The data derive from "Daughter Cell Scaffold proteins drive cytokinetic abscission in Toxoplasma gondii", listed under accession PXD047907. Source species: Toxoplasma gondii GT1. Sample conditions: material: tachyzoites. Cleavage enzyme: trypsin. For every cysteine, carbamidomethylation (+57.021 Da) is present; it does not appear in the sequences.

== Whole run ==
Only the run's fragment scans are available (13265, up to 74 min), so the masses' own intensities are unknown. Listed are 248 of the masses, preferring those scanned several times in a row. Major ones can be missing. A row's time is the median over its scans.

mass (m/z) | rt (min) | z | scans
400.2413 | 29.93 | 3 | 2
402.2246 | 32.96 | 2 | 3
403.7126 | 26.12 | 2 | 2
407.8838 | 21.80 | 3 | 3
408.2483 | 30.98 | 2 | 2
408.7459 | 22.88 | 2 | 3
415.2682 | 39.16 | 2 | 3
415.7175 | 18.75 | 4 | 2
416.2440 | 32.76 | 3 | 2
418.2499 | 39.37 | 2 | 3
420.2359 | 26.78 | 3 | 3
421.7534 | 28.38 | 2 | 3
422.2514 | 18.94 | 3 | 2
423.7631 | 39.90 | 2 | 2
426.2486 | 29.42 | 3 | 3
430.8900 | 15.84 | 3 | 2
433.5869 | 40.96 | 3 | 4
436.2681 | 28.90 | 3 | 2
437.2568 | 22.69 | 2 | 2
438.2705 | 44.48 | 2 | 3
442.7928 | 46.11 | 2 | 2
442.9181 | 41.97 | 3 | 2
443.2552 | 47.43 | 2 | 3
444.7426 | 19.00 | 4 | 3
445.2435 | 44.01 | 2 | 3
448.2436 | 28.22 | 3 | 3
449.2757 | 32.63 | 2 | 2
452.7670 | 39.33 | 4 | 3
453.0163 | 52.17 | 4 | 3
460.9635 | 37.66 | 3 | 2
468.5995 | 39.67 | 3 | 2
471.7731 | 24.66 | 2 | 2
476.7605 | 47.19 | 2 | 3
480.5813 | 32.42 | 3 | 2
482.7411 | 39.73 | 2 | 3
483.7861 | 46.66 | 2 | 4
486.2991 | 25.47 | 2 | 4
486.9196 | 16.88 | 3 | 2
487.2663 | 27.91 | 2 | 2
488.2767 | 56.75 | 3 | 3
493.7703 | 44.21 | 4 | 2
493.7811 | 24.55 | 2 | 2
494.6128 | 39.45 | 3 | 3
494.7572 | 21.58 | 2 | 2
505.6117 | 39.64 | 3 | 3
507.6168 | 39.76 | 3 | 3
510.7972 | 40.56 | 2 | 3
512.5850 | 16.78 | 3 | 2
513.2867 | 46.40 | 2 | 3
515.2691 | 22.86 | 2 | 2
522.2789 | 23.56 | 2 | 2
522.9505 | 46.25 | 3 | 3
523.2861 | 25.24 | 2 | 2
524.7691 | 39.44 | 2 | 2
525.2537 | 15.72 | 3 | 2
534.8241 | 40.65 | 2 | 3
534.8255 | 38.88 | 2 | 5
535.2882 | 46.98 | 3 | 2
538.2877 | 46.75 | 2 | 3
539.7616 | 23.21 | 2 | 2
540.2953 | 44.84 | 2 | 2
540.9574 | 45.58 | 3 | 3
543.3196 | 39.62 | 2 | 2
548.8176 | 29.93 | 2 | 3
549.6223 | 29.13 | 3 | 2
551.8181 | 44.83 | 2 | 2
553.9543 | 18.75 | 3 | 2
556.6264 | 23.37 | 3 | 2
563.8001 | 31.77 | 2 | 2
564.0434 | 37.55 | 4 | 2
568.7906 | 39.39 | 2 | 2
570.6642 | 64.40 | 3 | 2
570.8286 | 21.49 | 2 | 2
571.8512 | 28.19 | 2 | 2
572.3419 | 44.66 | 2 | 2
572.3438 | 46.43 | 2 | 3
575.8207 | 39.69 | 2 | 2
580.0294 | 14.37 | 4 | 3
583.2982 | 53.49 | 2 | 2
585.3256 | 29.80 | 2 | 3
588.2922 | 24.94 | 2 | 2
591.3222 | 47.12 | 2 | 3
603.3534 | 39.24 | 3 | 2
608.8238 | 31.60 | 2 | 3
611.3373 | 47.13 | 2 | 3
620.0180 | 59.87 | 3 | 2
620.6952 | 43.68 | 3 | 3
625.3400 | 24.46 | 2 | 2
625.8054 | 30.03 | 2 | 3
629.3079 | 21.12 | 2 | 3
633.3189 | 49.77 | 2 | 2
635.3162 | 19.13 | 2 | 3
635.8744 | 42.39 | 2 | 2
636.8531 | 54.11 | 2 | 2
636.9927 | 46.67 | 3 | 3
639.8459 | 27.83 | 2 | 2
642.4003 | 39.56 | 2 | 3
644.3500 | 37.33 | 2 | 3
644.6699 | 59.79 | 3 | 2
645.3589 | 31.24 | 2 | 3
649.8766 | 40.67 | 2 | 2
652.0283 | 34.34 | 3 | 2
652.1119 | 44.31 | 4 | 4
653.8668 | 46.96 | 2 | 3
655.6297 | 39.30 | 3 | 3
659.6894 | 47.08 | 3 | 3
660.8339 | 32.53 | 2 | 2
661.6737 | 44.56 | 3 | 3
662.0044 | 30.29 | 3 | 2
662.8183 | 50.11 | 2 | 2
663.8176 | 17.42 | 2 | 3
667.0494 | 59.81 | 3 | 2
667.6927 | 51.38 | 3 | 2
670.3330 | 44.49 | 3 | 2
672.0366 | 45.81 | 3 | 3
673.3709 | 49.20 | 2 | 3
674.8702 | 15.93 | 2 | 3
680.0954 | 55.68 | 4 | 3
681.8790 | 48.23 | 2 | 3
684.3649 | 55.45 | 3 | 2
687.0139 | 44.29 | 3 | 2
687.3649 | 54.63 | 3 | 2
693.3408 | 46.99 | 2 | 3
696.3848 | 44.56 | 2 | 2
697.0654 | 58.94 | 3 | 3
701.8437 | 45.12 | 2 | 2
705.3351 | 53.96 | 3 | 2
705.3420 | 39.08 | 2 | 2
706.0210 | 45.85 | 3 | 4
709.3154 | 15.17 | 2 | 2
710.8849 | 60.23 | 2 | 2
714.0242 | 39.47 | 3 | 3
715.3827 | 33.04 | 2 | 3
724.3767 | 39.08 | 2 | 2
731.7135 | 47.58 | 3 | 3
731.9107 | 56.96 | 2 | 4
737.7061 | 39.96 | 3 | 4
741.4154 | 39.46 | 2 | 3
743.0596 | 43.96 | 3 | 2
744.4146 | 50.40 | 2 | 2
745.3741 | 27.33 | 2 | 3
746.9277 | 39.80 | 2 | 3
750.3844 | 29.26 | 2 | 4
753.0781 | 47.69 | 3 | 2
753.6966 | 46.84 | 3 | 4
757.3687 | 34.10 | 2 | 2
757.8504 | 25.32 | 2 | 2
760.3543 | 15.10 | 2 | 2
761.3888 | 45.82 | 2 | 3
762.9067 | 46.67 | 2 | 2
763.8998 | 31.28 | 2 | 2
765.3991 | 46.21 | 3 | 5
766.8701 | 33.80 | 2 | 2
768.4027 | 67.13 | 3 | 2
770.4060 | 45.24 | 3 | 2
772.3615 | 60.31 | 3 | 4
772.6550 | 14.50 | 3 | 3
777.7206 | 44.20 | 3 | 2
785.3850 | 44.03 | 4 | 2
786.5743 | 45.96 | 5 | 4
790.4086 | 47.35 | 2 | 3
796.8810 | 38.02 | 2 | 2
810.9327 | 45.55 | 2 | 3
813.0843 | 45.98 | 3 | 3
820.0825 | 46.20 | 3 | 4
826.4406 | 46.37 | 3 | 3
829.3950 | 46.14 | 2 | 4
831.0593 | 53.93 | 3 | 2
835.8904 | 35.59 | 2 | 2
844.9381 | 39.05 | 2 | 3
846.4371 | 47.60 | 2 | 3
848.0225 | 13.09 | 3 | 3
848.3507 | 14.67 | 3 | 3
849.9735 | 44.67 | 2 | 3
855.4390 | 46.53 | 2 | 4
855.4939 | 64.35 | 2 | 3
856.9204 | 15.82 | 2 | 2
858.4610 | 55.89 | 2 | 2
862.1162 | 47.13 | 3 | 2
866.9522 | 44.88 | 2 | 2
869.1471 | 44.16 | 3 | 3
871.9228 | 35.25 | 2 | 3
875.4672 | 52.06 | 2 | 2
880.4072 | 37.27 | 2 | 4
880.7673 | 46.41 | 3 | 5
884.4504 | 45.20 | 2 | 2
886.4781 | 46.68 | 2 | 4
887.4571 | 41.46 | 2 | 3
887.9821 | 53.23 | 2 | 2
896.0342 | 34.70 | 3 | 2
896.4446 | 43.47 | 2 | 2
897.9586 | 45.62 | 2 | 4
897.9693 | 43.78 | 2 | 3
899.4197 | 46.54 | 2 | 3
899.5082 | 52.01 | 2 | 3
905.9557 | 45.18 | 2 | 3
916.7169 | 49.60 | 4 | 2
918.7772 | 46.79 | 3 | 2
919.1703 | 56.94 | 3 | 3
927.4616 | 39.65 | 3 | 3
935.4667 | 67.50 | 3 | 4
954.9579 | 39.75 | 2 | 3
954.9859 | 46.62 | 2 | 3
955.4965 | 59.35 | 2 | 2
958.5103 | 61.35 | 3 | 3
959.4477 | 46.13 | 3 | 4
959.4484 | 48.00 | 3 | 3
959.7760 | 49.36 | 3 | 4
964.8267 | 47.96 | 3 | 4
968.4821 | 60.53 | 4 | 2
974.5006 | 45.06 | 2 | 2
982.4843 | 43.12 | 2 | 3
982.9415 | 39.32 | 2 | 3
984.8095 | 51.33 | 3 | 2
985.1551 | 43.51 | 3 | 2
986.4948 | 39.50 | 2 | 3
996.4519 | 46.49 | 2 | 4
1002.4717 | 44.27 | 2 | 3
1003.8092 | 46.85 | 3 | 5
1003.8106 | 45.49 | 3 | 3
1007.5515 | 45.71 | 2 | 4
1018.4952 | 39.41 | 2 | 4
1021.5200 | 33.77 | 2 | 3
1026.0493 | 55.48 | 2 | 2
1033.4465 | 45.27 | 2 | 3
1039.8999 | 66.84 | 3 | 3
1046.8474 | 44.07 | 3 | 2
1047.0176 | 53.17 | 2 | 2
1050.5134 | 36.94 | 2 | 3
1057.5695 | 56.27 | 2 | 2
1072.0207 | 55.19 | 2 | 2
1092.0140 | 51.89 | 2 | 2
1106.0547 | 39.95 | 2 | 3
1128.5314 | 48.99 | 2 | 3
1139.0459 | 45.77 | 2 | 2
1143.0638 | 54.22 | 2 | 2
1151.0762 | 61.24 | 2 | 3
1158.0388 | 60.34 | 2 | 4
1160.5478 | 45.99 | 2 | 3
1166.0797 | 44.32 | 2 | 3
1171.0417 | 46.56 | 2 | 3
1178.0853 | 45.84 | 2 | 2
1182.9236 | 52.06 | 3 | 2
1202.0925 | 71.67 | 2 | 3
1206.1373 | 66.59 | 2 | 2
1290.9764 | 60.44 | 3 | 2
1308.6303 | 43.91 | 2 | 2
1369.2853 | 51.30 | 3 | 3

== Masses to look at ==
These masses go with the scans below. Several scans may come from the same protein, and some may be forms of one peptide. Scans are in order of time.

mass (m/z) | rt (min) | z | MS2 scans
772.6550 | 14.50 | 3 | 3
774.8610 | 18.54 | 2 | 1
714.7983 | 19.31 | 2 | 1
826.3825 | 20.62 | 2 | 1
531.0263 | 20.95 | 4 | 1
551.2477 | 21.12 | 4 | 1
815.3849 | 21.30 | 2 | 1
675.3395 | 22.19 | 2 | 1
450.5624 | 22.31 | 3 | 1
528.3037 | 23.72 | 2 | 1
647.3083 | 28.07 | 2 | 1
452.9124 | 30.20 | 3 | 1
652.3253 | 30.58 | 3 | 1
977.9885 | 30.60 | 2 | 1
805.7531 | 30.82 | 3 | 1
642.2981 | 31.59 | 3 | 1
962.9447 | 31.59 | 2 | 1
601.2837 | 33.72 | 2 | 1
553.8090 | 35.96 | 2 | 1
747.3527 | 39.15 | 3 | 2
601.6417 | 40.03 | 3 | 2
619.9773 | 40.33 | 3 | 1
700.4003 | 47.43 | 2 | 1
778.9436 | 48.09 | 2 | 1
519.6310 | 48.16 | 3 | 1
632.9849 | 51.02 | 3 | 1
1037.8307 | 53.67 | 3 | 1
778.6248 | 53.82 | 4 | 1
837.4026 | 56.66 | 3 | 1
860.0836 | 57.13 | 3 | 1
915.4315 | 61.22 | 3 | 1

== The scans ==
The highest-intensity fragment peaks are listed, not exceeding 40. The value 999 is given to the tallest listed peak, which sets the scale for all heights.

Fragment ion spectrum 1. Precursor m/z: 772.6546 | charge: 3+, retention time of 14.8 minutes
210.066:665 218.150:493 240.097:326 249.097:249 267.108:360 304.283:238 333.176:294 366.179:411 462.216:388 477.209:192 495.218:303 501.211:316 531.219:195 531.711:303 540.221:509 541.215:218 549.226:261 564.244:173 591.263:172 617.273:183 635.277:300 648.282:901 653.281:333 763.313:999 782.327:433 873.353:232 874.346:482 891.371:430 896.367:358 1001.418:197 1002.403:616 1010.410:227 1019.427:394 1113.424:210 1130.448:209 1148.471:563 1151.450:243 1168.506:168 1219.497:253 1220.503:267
Assignments: -
ID: unassigned

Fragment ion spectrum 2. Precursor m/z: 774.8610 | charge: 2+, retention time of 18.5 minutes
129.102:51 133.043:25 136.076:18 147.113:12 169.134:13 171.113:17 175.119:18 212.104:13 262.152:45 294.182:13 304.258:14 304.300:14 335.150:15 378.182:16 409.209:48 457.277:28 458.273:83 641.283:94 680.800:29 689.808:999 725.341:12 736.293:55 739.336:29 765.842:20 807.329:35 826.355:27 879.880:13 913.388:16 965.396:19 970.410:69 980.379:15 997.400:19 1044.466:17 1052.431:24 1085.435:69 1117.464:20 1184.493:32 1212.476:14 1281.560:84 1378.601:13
Assignments: y14^2 at 689.808, y13^2 at 641.283, y13 at 1281.560, y11 at 1085.435, y10 at 970.410, internal-PPVD at 409.209, y2 at 262.152, y14-H2O^2 at 680.800, y8 at 826.355, y1 at 175.119, b2 at 171.113, y9 at 913.388, internal-PPV at 294.182, y14 at 1378.601
ID: VAPPVDGSSSSSSESR 0.99
Apparently also in the isolation window: QQHEDNSTGLCSGTAGADDCAK, charge 3, m/z 774.65; its peaks: y1 at 147.113, y3 at 378.182, y7 at 736.293, y8 at 807.329, y10 at 965.396, b9 at 997.400, y11 at 1052.431

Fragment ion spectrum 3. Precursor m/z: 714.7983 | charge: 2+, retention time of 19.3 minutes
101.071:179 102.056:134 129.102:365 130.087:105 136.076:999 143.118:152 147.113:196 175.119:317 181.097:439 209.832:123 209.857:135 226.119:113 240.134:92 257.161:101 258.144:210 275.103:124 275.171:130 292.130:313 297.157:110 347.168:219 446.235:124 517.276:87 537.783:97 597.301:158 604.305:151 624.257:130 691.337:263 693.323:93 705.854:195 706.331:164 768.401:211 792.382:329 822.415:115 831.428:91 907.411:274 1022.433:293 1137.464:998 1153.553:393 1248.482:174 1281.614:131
Assignments: imm. Y at 136.076, y11 at 1137.464, y8 at 792.382, y1 at 175.119, b2 at 292.130, y10 at 1022.433, y9 at 907.411, y7 at 691.337, y3 at 347.168, internal-SAV at 258.144, imm. Q at 101.071, y6 at 604.305, y12-H2O^2 at 624.257, y4 at 446.235, b2-NH3 at 275.103, internal-SAV-H2O at 240.134, y5 at 517.276
ID: YQDDDTSSAVGDR 0.99

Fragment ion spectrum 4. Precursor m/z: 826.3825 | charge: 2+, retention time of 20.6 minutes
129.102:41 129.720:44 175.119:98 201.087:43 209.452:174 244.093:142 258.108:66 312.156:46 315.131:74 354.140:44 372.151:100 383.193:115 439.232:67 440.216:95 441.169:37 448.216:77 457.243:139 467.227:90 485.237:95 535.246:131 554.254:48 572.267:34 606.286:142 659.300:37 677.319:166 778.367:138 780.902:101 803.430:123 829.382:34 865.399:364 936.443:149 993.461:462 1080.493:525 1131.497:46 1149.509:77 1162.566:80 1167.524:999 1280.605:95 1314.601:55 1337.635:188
Assignments: y13 at 1167.524, y12 at 1080.493, y11 at 993.461, y9 at 865.399, y15 at 1337.635, y7 at 677.319, y10 at 936.443, b3 at 244.093, y6 at 606.286, a6 at 457.243, y8 at 778.367, y5 at 535.246, b5 at 372.151, y1 at 175.119, y14 at 1280.605, b6 at 485.237, b6-H2O at 467.227, y4 at 448.216, y13-H2O at 1149.509, b4 at 315.131, internal-GEA at 258.108, b7-H2O at 554.254, b5-H2O at 354.140, internal-EA at 201.087, b8 at 659.300, b7 at 572.267
ID: GGEAGLSSGASTAASGSER 0.99

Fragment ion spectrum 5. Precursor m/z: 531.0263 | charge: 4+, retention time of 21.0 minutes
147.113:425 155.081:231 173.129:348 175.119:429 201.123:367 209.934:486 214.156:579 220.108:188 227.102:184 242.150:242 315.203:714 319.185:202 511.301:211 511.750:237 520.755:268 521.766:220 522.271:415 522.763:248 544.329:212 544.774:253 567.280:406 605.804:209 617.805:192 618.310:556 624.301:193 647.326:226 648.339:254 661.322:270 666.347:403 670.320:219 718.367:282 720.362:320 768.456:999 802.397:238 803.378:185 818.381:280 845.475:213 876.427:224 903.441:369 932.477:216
Assignments: y3 at 315.203, y1 at 147.113, b5-NH3 at 567.280, b6-NH3 at 666.347, y8 at 903.441, y2-NH3 at 201.123, y12-H2O^2 at 661.322, y9^2 at 520.755, y7 at 802.397, y9-H2O^2 at 511.750, y12^2 at 670.320, y11^2 at 605.804
ID: QTKPEVVEGIHTEETQPAK 0.90

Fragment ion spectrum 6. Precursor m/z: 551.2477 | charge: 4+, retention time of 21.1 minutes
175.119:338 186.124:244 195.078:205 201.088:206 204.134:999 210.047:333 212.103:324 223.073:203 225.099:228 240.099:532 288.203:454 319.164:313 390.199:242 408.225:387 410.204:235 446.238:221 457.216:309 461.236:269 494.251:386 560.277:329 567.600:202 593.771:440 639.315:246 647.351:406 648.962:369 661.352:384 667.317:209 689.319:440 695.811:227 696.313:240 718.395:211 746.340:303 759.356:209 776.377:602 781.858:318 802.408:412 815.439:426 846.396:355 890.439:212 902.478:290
Assignments: y2 at 204.134, y8 at 776.377, b2-H2O at 240.099, y12^2 at 593.771, y7 at 661.352, y20^3 at 648.962, y16^2 at 781.858, y3 at 319.164, y15^2 at 746.340, y5 at 461.236, y2-H2O at 186.124, y4 at 390.199, y14^2 iso1 at 696.313, internal-SH at 225.099, y14^2 at 695.811, y8-NH3 at 759.356
ID: EQGTSHATGFSADHDSLAADGK 0.99

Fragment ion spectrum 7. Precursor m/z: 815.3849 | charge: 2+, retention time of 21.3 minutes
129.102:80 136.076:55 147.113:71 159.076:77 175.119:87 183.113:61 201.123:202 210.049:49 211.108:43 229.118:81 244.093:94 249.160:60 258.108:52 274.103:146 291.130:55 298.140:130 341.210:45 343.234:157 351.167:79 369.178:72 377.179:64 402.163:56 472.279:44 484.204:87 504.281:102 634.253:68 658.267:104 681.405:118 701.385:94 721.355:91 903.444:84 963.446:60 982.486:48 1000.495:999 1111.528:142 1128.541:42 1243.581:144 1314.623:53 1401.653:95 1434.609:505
Assignments: y9 at 1000.495, a2 at 201.123, y3 at 343.234, internal-SAD at 274.103, y11 at 1243.581, y10-NH3 at 1111.528, b3-H2O at 298.140, internal-PSDTQE at 658.267, y13 at 1401.653, y6 at 701.385, internal-DQ at 244.093, b5-H2O at 484.204, y8 at 903.444, b2 at 229.118, y1-H2O at 129.102, internal-SA at 159.076, b4-H2O at 369.178, y1 at 147.113, internal-SADQ at 402.163, y12 at 1314.623, internal-QE at 258.108, y9-H2O at 982.486, y4 at 472.279, b2-H2O at 211.108
ID: EVSADQPSDTQEPVK 0.99

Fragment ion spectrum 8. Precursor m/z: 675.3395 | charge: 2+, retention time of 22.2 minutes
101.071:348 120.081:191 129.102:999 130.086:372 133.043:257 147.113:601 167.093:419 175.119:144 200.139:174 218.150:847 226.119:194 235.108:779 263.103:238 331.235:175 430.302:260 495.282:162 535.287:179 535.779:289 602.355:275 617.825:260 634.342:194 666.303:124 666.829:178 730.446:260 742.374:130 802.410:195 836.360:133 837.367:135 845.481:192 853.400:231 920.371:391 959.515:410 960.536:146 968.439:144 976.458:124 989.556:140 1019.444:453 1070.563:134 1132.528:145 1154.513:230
Assignments: y1-H2O at 129.102, y2 at 218.150, a2 at 235.108, y1 at 147.113, b9 at 1019.444, y9 at 959.515, b8 at 920.371, y1-NH3 at 130.086, imm. Q at 101.071, y10-NH3^2 at 535.779, y6 at 602.355, y4 at 430.302, y7 at 730.446, y11^2 at 617.825, b2 at 263.103, y8 at 845.481, imm. F at 120.081, y10-H2O^2 at 535.287, p-NH3^2 at 666.829, y3 at 331.235, y2-H2O at 200.139, b10 at 1132.528
ID: DFQNDKGDVIAK 0.99

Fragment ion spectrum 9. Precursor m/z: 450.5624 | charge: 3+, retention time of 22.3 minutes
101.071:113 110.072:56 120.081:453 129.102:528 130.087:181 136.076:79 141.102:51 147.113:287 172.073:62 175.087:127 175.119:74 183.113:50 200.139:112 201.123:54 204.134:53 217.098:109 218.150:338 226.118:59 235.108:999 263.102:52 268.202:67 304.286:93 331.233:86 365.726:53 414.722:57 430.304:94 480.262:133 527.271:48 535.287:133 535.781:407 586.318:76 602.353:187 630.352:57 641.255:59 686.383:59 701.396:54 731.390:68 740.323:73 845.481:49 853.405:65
Same neutral mass as scan 8, in a different charge state and at about the same time. Shared peaks include scan 8's b2, y1, y2, y3, y4, y6 and y8.
Assignments: a2 at 235.108, y1-H2O at 129.102, imm. F at 120.081, y10-NH3^2 at 535.781, y2 at 218.150, y1 at 147.113, y6 at 602.353, y1-NH3 at 130.087, y10-H2O^2 at 535.287, y9^2 at 480.262, imm. Q at 101.071, y2-H2O at 200.139, y4 at 430.304, y3 at 331.233, y8-NH3^2 at 414.722, y2-NH3 at 201.123, y7^2 at 365.726, b2 at 263.102, y8 at 845.481
ID: DFQNDKGDVIAK 0.99

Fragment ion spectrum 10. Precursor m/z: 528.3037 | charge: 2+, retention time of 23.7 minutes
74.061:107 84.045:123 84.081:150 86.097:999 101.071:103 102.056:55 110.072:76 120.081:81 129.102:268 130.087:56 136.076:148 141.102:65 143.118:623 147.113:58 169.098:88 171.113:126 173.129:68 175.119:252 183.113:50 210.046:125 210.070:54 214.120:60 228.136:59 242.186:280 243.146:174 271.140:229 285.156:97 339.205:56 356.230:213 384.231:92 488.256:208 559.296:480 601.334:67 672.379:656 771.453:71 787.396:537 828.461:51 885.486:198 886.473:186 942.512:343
Assignments: imm. L/I at 86.097, y6 at 672.379, a2 at 143.118, y5 at 559.296, y10 at 942.512, y1 at 175.119, internal-GGGV at 271.140, a5 at 356.230, y4 at 488.256, y9 at 885.486, b2 at 171.113, imm. Q-NH3 at 84.045, imm. Q at 101.071, b4 at 285.156, b5 at 384.231, y7 at 771.453, internal-GGV at 214.120, b3 at 228.136, y8 at 828.461
ID: IGGGVLANAQR 0.99

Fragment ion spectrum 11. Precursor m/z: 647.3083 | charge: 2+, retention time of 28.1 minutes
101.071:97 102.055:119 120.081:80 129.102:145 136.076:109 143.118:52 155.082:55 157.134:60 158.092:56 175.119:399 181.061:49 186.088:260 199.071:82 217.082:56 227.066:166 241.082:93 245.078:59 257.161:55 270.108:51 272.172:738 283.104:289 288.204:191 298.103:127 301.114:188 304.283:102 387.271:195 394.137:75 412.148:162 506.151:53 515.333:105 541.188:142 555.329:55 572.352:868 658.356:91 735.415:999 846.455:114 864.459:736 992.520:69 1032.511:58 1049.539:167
Assignments: y6 at 735.415, y5 at 572.352, y7 at 864.459, y1 at 175.119, internal-GQ at 186.088, y3 at 387.271, y2 at 288.204, internal-DGQ at 301.114, y9 at 1049.539, b2-H2O at 227.066, b4-H2O at 412.148, b5-H2O at 541.188, a1 at 102.055, y7-H2O at 846.455, imm. Y at 136.076, y4 at 515.333, imm. Q at 101.071, y8 at 992.520, b2 at 245.078, y9-NH3 at 1032.511, a2 at 217.082, y1-NH3 at 158.092, y5-NH3 at 555.329
ID: EDGQEYGQVLR 0.99

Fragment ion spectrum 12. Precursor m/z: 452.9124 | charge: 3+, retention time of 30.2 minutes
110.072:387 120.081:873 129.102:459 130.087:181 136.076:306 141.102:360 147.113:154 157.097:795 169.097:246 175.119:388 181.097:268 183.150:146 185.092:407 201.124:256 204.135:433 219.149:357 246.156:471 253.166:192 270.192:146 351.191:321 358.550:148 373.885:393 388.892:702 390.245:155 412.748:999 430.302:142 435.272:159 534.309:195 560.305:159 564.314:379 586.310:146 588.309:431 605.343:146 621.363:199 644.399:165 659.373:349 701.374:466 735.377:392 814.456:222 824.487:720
Assignments: -
ID: unassigned

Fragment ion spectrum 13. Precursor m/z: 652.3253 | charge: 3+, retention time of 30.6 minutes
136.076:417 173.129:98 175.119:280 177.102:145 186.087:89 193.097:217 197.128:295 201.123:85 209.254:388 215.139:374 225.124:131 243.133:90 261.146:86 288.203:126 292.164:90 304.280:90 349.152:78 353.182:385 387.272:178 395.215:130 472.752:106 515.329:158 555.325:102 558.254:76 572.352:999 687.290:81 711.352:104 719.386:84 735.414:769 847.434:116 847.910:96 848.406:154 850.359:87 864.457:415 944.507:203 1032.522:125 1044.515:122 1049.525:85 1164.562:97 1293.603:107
Relative to scan 11, this peptide measures about 661.35 Da heavier. Recurring here: that scan's y1, y2, y3, y4, y5, y6, y7 and y9.
Assignments: y5 at 572.352, y6 at 735.414, imm. Y at 136.076, y7 at 864.457, b3-H2O at 353.182, a2 at 215.139, y1 at 175.119, y3 at 387.272, y4 at 515.329, y14-NH3^2 at 848.406, b2-H2O at 225.124, y2 at 288.203, y7-NH3 at 847.434, y11 at 1293.603, y12^2 at 711.352, y5-NH3 at 555.325, y10 at 1164.562, y14-H2O^2 at 847.910, b2 at 243.133, internal-YK at 292.164, internal-GQ at 186.087, y9 at 1049.525, internal-YGQ at 349.152
ID: ELQYKEDGQEYGQVLR 0.99

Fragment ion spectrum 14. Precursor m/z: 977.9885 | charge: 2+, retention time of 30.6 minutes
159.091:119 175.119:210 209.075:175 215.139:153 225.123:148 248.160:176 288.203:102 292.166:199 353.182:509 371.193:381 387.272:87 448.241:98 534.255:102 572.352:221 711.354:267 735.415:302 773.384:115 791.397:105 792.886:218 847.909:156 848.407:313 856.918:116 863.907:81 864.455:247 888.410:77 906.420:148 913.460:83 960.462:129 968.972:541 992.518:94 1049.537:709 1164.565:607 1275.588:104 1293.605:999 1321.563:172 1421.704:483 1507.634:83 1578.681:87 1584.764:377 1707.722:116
Same neutral mass as scan 13, in a different charge state and at about the same time. The peaks in common include that scan's y3, y5, y6, y7, y9, y10, y11 and y12^2.
Assignments: y11 at 1293.605, y9 at 1049.537, y10 at 1164.565, p-H2O^2 at 968.972, b3-H2O at 353.182, y12 at 1421.704, b3 at 371.193, y13 at 1584.764, y14-NH3^2 at 848.407, y6 at 735.415, y12^2 at 711.354, y7 at 864.455, y5 at 572.352, y13^2 at 792.886, y1 at 175.119, internal-YK at 292.166, y14-H2O^2 at 847.909, a2 at 215.139, b7 at 906.420, b2-H2O at 225.123, y14^2 at 856.918, b6-H2O at 773.384, b6 at 791.397, y11-H2O at 1275.588, y2 at 288.203, b4 at 534.255, y8 at 992.518, y3 at 387.272, y15^2 at 913.460, b7-H2O at 888.410
ID: ELQYKEDGQEYGQVLR 0.90

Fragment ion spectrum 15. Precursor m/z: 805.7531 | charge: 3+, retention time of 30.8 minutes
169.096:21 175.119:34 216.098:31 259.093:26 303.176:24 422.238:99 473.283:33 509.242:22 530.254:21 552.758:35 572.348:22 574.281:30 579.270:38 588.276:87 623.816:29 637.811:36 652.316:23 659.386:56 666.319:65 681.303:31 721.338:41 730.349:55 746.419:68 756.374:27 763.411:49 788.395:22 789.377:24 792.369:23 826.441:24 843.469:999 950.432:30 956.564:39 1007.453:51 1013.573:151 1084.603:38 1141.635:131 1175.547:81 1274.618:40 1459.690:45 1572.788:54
Assignments: y9 at 843.469, y11 at 1013.573, y13 at 1141.635, y9^2 at 422.238, b14^2 at 588.276, b14 at 1175.547, y8 at 746.419, b16^2 at 666.319, y7 at 659.386, b18^2 at 730.349, b19 at 1572.788, b12 at 1007.453, b18 at 1459.690, b18-H2O^2 at 721.338, b15 at 1274.618, y10 at 956.564, y12 at 1084.603, b14-H2O^2 at 579.270, b15^2 at 637.811, b13^2 at 552.758, y1 at 175.119, y5 at 473.283, b8 at 681.303, b3 at 216.098, b11 at 950.432, y3 at 303.176, y9-NH3 at 826.441, y6 at 572.348, internal-PA at 169.096
ID: ASGPGSSHPTAGPAVGAGLPSSVAVGAR 0.99

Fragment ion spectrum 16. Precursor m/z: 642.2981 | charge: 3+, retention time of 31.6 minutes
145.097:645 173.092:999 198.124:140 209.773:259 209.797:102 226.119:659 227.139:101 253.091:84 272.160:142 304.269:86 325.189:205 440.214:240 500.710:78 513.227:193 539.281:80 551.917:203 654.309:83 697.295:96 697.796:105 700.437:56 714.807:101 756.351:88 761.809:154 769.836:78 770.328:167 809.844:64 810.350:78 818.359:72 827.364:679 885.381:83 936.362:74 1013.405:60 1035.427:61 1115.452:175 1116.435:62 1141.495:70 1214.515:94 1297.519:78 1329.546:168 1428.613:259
Assignments: b2 at 173.092, y14^2 at 827.364, internal-PQ at 226.119, a2 at 145.097, y12 at 1428.613, internal-PQVD at 440.214, internal-VPQ at 325.189, y4 at 513.227, y9 at 1115.452, y11 at 1329.546, y13-NH3^2 at 770.328, b3 at 272.160, internal-PQ-CO at 198.124, y12^2 at 714.807, y10 at 1214.515, y6 at 756.351, internal-HD at 253.091, y7 at 885.381, internal-PQVDVD at 654.309, internal-PQVDV at 539.281, y13-H2O^2 at 769.836, y8^2 at 500.710, y14-H2O^2 at 818.359
ID: TAVPQVDVDDEDKHDEL 0.99

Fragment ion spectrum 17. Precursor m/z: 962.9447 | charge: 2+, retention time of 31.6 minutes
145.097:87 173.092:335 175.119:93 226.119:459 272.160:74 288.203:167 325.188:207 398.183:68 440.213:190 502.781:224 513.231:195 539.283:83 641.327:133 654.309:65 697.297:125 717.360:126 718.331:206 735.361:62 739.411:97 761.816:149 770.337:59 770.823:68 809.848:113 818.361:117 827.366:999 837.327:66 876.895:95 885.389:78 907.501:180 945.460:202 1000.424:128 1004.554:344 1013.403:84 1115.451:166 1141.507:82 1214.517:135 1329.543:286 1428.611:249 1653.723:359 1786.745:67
The same neutral mass as scan 16, in a different charge state and at about the same time. The peaks in common include that scan's b3, y4, y7, y9, y10, y11, y12 and y14^2.
Assignments: y14^2 at 827.366, internal-PQ at 226.119, y14 at 1653.723, b2 at 173.092, y11 at 1329.543, y12 at 1428.611, internal-VPQ at 325.188, y4 at 513.231, internal-PQVD at 440.213, y9 at 1115.451, y10 at 1214.517, y5 at 641.327, y8 at 1000.424, y14-H2O^2 at 818.361, y15^2 at 876.895, a2 at 145.097, internal-PQVDV at 539.283, y7 at 885.389, b3 at 272.160, internal-PQVDVD at 654.309
ID: TAVPQVDVDDEDKHDEL 0.99

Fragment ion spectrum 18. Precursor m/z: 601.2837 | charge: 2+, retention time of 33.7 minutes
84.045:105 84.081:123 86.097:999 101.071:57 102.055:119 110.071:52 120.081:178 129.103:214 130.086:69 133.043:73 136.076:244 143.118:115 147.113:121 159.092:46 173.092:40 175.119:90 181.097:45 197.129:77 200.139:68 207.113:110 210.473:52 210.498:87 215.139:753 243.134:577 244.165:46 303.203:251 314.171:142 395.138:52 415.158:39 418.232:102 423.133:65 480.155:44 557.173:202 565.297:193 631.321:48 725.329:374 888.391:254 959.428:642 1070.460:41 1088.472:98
Assignments: imm. L/I at 86.097, a2 at 215.139, y8 at 959.428, b2 at 243.134, y6 at 725.329, y7 at 888.391, y3 at 303.203, imm. Y at 136.076, y1-H2O at 129.103, y5 at 565.297, imm. F at 120.081, b3 at 314.171, imm. K-NH3 at 84.081, y1 at 147.113, imm. E at 102.055, imm. E-H2O at 84.045, y4 at 418.232, y9 at 1088.472, imm. C(cam) at 133.043, y1-NH3 at 130.086, internal-CFD at 423.133, internal-AYC at 395.138, internal-CFDG at 480.155, y9-H2O at 1070.460
ID: LEAYCFDGVK 0.99

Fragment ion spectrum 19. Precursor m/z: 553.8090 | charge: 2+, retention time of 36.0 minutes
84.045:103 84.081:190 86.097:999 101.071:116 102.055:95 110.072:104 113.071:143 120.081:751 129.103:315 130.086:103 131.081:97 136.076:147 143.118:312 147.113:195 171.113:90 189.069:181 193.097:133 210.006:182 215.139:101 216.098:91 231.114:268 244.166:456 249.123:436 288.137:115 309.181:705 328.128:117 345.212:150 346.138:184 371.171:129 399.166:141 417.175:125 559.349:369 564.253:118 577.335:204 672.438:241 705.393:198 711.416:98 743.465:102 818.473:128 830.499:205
Assignments: imm. L/I at 86.097, imm. F at 120.081, y2 at 244.166, a2 at 249.123, y5 at 559.349, y1-H2O at 129.103, y6 at 672.438, y8 at 830.499, y1 at 147.113, imm. K-NH3 at 84.081, b3-H2O at 346.138, y3 at 345.212, b4-H2O at 417.175, imm. E-H2O at 84.045, y1-NH3 at 130.086, y7 at 743.465, internal-IT at 215.139, a1 at 102.055
ID: EFSAITLTPK 0.99

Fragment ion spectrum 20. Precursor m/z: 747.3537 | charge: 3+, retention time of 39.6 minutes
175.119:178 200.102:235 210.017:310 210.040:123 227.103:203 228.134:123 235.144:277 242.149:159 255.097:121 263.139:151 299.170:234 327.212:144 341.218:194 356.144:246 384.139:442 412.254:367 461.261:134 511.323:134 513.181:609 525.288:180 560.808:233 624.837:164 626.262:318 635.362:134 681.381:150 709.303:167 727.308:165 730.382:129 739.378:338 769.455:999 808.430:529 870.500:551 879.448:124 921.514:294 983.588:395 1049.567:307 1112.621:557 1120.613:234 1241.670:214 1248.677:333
Assignments: -
ID: no reliable match
Part of the spectrum fits: GIRPPSAEIQAQIL, charge 2, m/z 746.93; its peaks: b3 at 327.212, b8 at 808.430, b9 at 921.514, b10 at 1049.567, b11 at 1120.613, b12 at 1248.677

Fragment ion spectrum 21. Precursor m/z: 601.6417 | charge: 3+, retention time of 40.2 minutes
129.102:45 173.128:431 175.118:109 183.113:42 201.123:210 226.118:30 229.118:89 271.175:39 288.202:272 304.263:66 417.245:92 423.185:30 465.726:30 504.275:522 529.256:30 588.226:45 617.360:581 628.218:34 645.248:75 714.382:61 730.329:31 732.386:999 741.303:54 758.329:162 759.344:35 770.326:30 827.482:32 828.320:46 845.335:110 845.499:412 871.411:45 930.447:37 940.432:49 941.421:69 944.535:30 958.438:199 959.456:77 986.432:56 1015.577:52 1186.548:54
Assignments: y6 at 732.386, y5 at 617.360, y4 at 504.275, a2 at 173.128, y2 at 288.202, b2 at 201.123, b9 at 958.438, y1 at 175.118, y3 at 417.245, internal-LD at 229.118, b9-NH3 at 941.421, y6-H2O at 714.382, b11 at 1186.548, y9 at 1015.577, b9-H2O at 940.432, b2-H2O at 183.113, y2-NH3 at 271.175, a9 at 930.447, b7-H2O at 770.326, b8^2 at 423.185
ID: TVDKDNDGLLDLSEIR 0.99

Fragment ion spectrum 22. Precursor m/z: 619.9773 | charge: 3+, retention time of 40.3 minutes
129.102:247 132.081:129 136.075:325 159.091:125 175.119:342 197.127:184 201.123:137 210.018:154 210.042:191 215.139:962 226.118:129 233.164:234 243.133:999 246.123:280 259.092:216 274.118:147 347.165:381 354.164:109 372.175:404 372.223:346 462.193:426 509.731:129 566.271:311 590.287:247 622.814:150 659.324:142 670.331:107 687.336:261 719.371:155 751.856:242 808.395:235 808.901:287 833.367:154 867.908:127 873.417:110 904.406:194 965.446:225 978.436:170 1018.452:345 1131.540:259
Assignments: b2 at 243.133, a2 at 215.139, y4 at 462.193, internal-EIE at 372.175, y3 at 347.165, y9 at 1018.452, y1 at 175.119, y10^2 at 566.271, y14^2 iso1 at 808.901, y12^2 at 687.336, y10 at 1131.540, y5 at 590.287, y13^2 at 751.856, y14^2 at 808.395, internal-EE at 259.092, y8 at 904.406, y7 at 833.367, y11^2 at 622.814, y9^2 at 509.731, internal-EIE-H2O at 354.164
ID: IEIEEILNAQDKN(deam)GDR 0.99

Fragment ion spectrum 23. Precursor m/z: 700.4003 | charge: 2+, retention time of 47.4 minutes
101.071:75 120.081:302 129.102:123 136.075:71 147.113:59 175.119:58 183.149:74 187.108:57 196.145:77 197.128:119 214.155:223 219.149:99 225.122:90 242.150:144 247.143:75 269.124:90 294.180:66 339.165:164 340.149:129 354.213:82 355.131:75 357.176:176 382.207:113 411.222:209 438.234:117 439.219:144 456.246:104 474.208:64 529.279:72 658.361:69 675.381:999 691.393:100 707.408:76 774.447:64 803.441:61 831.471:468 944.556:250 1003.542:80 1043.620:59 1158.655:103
Assignments: y6 at 675.381, y8 at 831.471, imm. F at 120.081, y9 at 944.556, a2 at 214.155, b3 at 357.176, b3-H2O at 339.165, b2 at 242.150, b4-NH3 at 439.219, b3-NH3 at 340.149, y1-H2O at 129.102, internal-VP at 197.128, b4-H2O at 438.234, internal-PGNL at 382.207, b4 at 456.246, y11 at 1158.655, p-H2O^2 at 691.393, internal-PGN at 269.124, b2-NH3 at 225.122, b7-H2O at 707.408, a1 at 101.071, internal-PGNLF at 529.279, y6-NH3 at 658.361, y2 at 294.180, y7 at 774.447, y1 at 147.113, y10 at 1043.620
ID: QLDVIGVPGNLFK 0.99

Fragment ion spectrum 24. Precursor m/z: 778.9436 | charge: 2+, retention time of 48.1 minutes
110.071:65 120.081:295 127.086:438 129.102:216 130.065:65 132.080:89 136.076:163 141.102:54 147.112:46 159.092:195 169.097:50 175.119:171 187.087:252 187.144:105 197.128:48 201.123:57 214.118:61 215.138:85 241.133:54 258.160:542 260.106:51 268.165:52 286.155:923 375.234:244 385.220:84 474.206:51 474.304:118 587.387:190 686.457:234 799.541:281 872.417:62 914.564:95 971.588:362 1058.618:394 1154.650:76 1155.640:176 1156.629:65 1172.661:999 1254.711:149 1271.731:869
Assignments: y11 at 1172.661, b2 at 286.155, y12 at 1271.731, a2 at 258.160, y10 at 1058.618, y9 at 971.588, y7 at 799.541, y3 at 375.234, y6 at 686.457, imm. W at 159.092, y5 at 587.387, y11-NH3 at 1155.640, y1 at 175.119, y12-NH3 at 1254.711, y4 at 474.304, y8 at 914.564, b3 at 385.220, y11-H2O at 1154.650, internal-VN at 214.118, internal-SL at 201.123
ID: VWVNSGDIVLVSLR 0.99

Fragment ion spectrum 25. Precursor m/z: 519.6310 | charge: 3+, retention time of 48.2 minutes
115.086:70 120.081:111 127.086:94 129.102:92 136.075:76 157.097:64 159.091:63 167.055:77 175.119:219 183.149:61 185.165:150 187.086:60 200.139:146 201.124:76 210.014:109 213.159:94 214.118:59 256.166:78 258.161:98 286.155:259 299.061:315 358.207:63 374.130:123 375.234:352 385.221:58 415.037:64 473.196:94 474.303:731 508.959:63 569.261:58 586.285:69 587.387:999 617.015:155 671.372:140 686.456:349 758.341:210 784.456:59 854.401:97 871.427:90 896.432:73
The same neutral mass as scan 24, in a different charge state and at about the same time. Recurring here: scan 24's b2, b3, y1, y3, y4, y5 and y6.
Assignments: y5 at 587.387, y4 at 474.303, y3 at 375.234, y6 at 686.456, b2 at 286.155, y1 at 175.119, b7 at 758.341, internal-IV-CO at 185.165, internal-NSGD at 374.130, a2 at 258.161, b8-NH3 at 854.401, internal-IV at 213.159, b8 at 871.427, internal-SL at 201.124, y3-NH3 at 358.207, imm. W at 159.091, internal-VN at 214.118, b3 at 385.221
ID: VWVNSGDIVLVSLR 0.99

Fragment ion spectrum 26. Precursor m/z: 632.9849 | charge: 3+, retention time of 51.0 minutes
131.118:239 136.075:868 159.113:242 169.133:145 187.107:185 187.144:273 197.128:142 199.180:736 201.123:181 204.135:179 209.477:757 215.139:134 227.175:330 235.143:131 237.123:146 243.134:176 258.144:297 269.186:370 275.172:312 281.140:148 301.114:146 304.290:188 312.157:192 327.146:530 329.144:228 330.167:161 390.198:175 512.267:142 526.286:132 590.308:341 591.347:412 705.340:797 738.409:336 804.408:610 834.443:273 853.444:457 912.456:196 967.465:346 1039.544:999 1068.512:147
Assignments: imm. Y at 136.075, y6 at 705.340, y7 at 804.408, y8 at 967.465, y5 at 590.308, y2 at 275.172, y2-NH3 at 258.144, a2 at 159.113, b9-H2O at 912.456, internal-LSE-H2O at 312.157, b2 at 187.107, y3 at 390.198, internal-LSE at 330.167, y9 at 1068.512
ID: VSLSELEATYVDSLDQK 0.99

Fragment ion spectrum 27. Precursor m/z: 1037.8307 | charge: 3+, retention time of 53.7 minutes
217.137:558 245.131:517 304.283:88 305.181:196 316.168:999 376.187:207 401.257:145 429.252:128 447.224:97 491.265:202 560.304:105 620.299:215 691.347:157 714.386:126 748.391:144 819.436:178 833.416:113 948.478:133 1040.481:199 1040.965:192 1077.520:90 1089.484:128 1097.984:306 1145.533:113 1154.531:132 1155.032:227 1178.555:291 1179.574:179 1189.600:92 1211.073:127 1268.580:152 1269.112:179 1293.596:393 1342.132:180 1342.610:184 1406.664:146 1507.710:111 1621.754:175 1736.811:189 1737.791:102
Assignments: b3 at 316.168, a2 at 217.137, b2 at 245.131, y11 at 1293.596, y19^2 at 1097.984, y10 at 1178.555, y20^2 iso1 at 1155.032, y5 at 620.299, internal-LFD at 376.187, y4 at 491.265, y18^2 at 1040.481, y3 at 305.181, y15 at 1736.811, y23^2 at 1342.132, y7 at 819.436, y14 at 1621.754, b6 at 691.347, y22^2 at 1268.580, y12 at 1406.664, a4 at 401.257, y6 at 748.391, y8 at 948.478, y20^2 at 1154.531, y19-NH3^2 at 1089.484, b4 at 429.252, y21^2 at 1211.073, y20-H2O^2 at 1145.533, y13 at 1507.710, internal-ALFD at 447.224, y9 at 1077.520
ID: MLALFDLIDTNQDNTIDTEEAKEWSAK 0.99

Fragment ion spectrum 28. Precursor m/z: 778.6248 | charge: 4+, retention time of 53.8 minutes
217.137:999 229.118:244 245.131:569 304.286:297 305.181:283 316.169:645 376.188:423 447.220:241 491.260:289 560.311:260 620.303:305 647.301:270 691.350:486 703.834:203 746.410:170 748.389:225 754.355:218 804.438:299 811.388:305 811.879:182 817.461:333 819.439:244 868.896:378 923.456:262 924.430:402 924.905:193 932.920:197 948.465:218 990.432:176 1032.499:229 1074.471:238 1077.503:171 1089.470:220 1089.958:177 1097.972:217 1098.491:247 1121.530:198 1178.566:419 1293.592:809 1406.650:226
Same neutral mass as scan 27, in a different charge state and at about the same time. Shared peaks include scan 27's y5, y6, y7, y8, y9, y10, y11 and y19^2.
Assignments: a2 at 217.137, y11 at 1293.592, b3 at 316.169, b2 at 245.131, b6 at 691.350, internal-LFD at 376.188, y10 at 1178.566, y16-NH3^2 at 924.430, y15^2 at 868.896, y14^2 at 811.388, y5 at 620.303, b7 at 804.438, y4 at 491.260, y3 at 305.181, y11^2 at 647.301, internal-DL at 229.118, y7 at 819.439, internal-ALFD at 447.220, y6 at 748.389, y19-NH3^2 at 1089.470, y8 at 948.465, y13^2 at 754.355, y19^2 at 1097.972, y12^2 at 703.834, y16^2 at 932.920, y9 at 1077.503
ID: MLALFDLIDTNQDNTIDTEEAKEWSAK 0.99

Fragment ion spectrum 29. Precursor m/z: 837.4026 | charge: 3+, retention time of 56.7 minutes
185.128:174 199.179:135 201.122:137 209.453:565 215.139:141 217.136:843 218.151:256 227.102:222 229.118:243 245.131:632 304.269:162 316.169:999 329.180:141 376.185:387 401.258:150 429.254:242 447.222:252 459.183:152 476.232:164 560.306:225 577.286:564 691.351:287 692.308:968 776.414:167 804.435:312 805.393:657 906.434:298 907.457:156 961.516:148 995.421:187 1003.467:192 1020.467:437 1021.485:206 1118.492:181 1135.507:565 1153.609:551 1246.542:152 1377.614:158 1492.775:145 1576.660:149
Against scan 28, the neutral mass is about 601.28 Da lighter. The peaks in common include that scan's b2, b3, b6 and b7. Moved by the same mass: that scan's y7 to 218.151 (y2 here), y10 to 577.286 (y5 here), y11 to 692.308 (y6 here).
Assignments: b3 at 316.169, y6 at 692.308, a2 at 217.136, y7 at 805.393, b2 at 245.131, y10 at 1135.507, y5 at 577.286, y9 at 1020.467, internal-LFD at 376.185, b7 at 804.435, y8 at 906.434, b6 at 691.351, y2 at 218.151, internal-ALFD at 447.222, internal-DL at 229.118, b4 at 429.254, y9-NH3 at 1003.467, y10-NH3 at 1118.492, internal-LA at 185.128, y4 at 476.232, y12 at 1377.614, internal-DTNQ at 459.183, y11-NH3 at 1246.542, a4 at 401.258, y14-NH3 at 1576.660, y3-H2O at 329.180, internal-TI at 215.139, y2-NH3 at 201.122
ID: MLALFDLIDTNQDNTIDTEEAK 0.99

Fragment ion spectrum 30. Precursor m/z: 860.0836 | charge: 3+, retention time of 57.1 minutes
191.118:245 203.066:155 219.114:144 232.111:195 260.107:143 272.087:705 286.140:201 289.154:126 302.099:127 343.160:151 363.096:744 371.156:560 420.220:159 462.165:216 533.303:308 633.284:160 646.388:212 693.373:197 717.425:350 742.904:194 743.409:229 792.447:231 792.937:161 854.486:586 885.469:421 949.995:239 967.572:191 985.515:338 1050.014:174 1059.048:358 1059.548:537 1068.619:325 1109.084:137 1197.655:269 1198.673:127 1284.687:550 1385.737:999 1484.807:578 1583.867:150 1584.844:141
Assignments: y13 at 1385.737, b3 at 363.096, y8 at 854.486, y14 at 1484.807, y12 at 1284.687, y20^2 iso1 at 1059.548, y17^2 at 885.469, y20^2 at 1059.048, y7 at 717.425, y19^2 at 985.515, y10 at 1068.619, y5 at 533.303, y11 at 1197.655, internal-FA-CO at 191.118, y18^2 at 949.995, y15^2 at 792.447, y14^2 iso1 at 743.409, b4 at 462.165, y6 at 646.388, internal-GEV at 286.140, y13^2 at 693.373, internal-CV-CO at 232.111, y14^2 at 742.904, y9 at 967.572, y4 at 420.220, b2 at 203.066, y15 at 1583.867, internal-FA at 219.114, internal-CV at 260.107
ID: SDCVFAEGEVVTSETLHAILSGTR 0.99

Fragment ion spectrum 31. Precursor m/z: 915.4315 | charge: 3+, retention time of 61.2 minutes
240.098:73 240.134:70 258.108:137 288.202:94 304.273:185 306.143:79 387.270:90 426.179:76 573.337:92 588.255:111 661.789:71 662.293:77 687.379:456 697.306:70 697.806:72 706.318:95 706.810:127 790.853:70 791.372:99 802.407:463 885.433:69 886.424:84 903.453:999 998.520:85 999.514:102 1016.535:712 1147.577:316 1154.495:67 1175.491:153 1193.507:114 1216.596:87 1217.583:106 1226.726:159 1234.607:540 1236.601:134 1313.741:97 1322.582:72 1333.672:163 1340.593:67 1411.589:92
Assignments: y8 at 903.453, y9 at 1016.535, y11 at 1234.607, y7 at 802.407, y6 at 687.379, y10 at 1147.577, y12 at 1333.672, b9-H2O at 1175.491, b2 at 258.108, b9 at 1193.507, b9-H2O^2 at 588.255, y11-NH3 at 1217.583, y9-NH3 at 999.514, b11^2 at 706.318, y2 at 288.202, y5 at 573.337, y3 at 387.270, y11-H2O at 1216.596, y9-H2O at 998.520, y8-NH3 at 886.424, internal-SFA at 306.143, b10-H2O^2 iso1 at 662.293, b3-H2O at 426.179, b2-H2O at 240.098, b11-NH3^2 at 697.806, b10-H2O^2 at 661.789, b11-H2O^2 at 697.306, b13-NH3^2 at 790.853, y8-H2O at 885.433
ID: EQWEKEFESFAVSMLTDNGEVLR 0.99

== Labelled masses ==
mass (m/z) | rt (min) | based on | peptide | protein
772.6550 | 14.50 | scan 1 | unlabelled | -
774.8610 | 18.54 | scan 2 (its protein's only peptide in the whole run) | VAPPVDGSSSSSSESR | Histone acetyltransferase (S7UKF1) (rests on one peptide)
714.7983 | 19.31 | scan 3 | YQDDDTSSAVGDR | Bromodomain-containing protein (S7UFU4)
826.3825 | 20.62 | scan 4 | GGEAGLSSGASTAASGSER | Bromodomain-containing protein (S7UFU4)
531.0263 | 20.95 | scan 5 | QTKPEVVEGIHTEETQPAK | 5'-nucleotidase, C-terminal domain-containing protein (S7ULY6)
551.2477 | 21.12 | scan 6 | EQGTSHATGFSADHDSLAADGK | 5'-nucleotidase, C-terminal domain-containing protein (S7ULY6)
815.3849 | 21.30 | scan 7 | EVSADQPSDTQEPVK | 5'-nucleotidase, C-terminal domain-containing protein (S7ULY6)
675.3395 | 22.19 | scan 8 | DFQNDKGDVIAK | Eukaryotic translation initiation factor 4C (A0A125YPW3)
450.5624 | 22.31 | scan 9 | DFQNDKGDVIAK | Eukaryotic translation initiation factor 4C (A0A125YPW3)
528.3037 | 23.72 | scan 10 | IGGGVLANAQR | 5'-nucleotidase, C-terminal domain-containing protein (S7ULY6)
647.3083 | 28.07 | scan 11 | EDGQEYGQVLR | Eukaryotic translation initiation factor 4C (A0A125YPW3)
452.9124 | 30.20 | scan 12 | unlabelled | -
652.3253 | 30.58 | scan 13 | ELQYKEDGQEYGQVLR | Eukaryotic translation initiation factor 4C (A0A125YPW3)
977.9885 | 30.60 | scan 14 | ELQYKEDGQEYGQVLR | Eukaryotic translation initiation factor 4C (A0A125YPW3)
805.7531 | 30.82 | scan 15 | ASGPGSSHPTAGPAVGAGLPSSVAVGAR | Bromodomain-containing protein (S7UFU4)
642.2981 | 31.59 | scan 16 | TAVPQVDVDDEDKHDEL | TGRH88_074190
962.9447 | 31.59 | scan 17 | TAVPQVDVDDEDKHDEL | TGRH88_074190
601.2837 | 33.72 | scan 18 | LEAYCFDGVK | Eukaryotic translation initiation factor 4C (A0A125YPW3)
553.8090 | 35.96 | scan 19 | EFSAITLTPK | 5'-nucleotidase, C-terminal domain-containing protein (S7ULY6)
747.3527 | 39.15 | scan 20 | unlabelled | -
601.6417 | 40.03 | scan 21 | TVDKDNDGLLDLSEIR | TGRH88_074190
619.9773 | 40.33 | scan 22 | IEIEEILNAQDKN(deam)GDR | TGRH88_074190
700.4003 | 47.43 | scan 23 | QLDVIGVPGNLFK | 5'-nucleotidase, C-terminal domain-containing protein (S7ULY6)
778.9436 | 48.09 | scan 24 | VWVNSGDIVLVSLR | Eukaryotic translation initiation factor 4C (A0A125YPW3)
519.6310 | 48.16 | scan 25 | VWVNSGDIVLVSLR | Eukaryotic translation initiation factor 4C (A0A125YPW3)
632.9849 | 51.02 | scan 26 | VSLSELEATYVDSLDQK | TGRH88_074190
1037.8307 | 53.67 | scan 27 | MLALFDLIDTNQDNTIDTEEAKEWSAK | TGRH88_074190
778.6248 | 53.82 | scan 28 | MLALFDLIDTNQDNTIDTEEAKEWSAK | TGRH88_074190
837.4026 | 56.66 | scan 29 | MLALFDLIDTNQDNTIDTEEAK | TGRH88_074190
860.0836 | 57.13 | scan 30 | SDCVFAEGEVVTSETLHAILSGTR | 5'-nucleotidase, C-terminal domain-containing protein (S7ULY6)
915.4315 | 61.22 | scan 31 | EQWEKEFESFAVSMLTDNGEVLR | TGRH88_074190

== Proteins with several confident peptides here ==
- Scans 3, 4 and 15: 3 peptides of Bromodomain-containing protein (TGGT1_264640, S7UFU4). These scans cover residues 297-309, 473-491 and 1105-1132 of its 1354 residues.
- Scans 5, 6, 7, 10, 19, 23 and 30: 7 peptides of 5'-nucleotidase, C-terminal domain-containing protein (TGGT1_216810, S7ULY6). These scans cover residues 94-108, 215-225, 336-345, 350-371, 419-437 and 530-566 of its 710 residues.
- Scans 8, 9, 11, 13, 14, 18, 24 and 25: 5 peptides of Eukaryotic translation initiation factor 4C (TGGT1_262720, A0A125YPW3). These scans cover residues 25-40, 47-56 and 69-94 of its 159 residues.
- Scans 16, 17, 21, 22, 26, 27, 28, 29 and 31: 7 peptides of Calcium-binding protein TgpCaBP (TGRH88_074190, A0A7J6K452). These scans cover residues 82-108, 133-149, 164-179, 193-208, 283-305 and 319-335 of its 335 residues.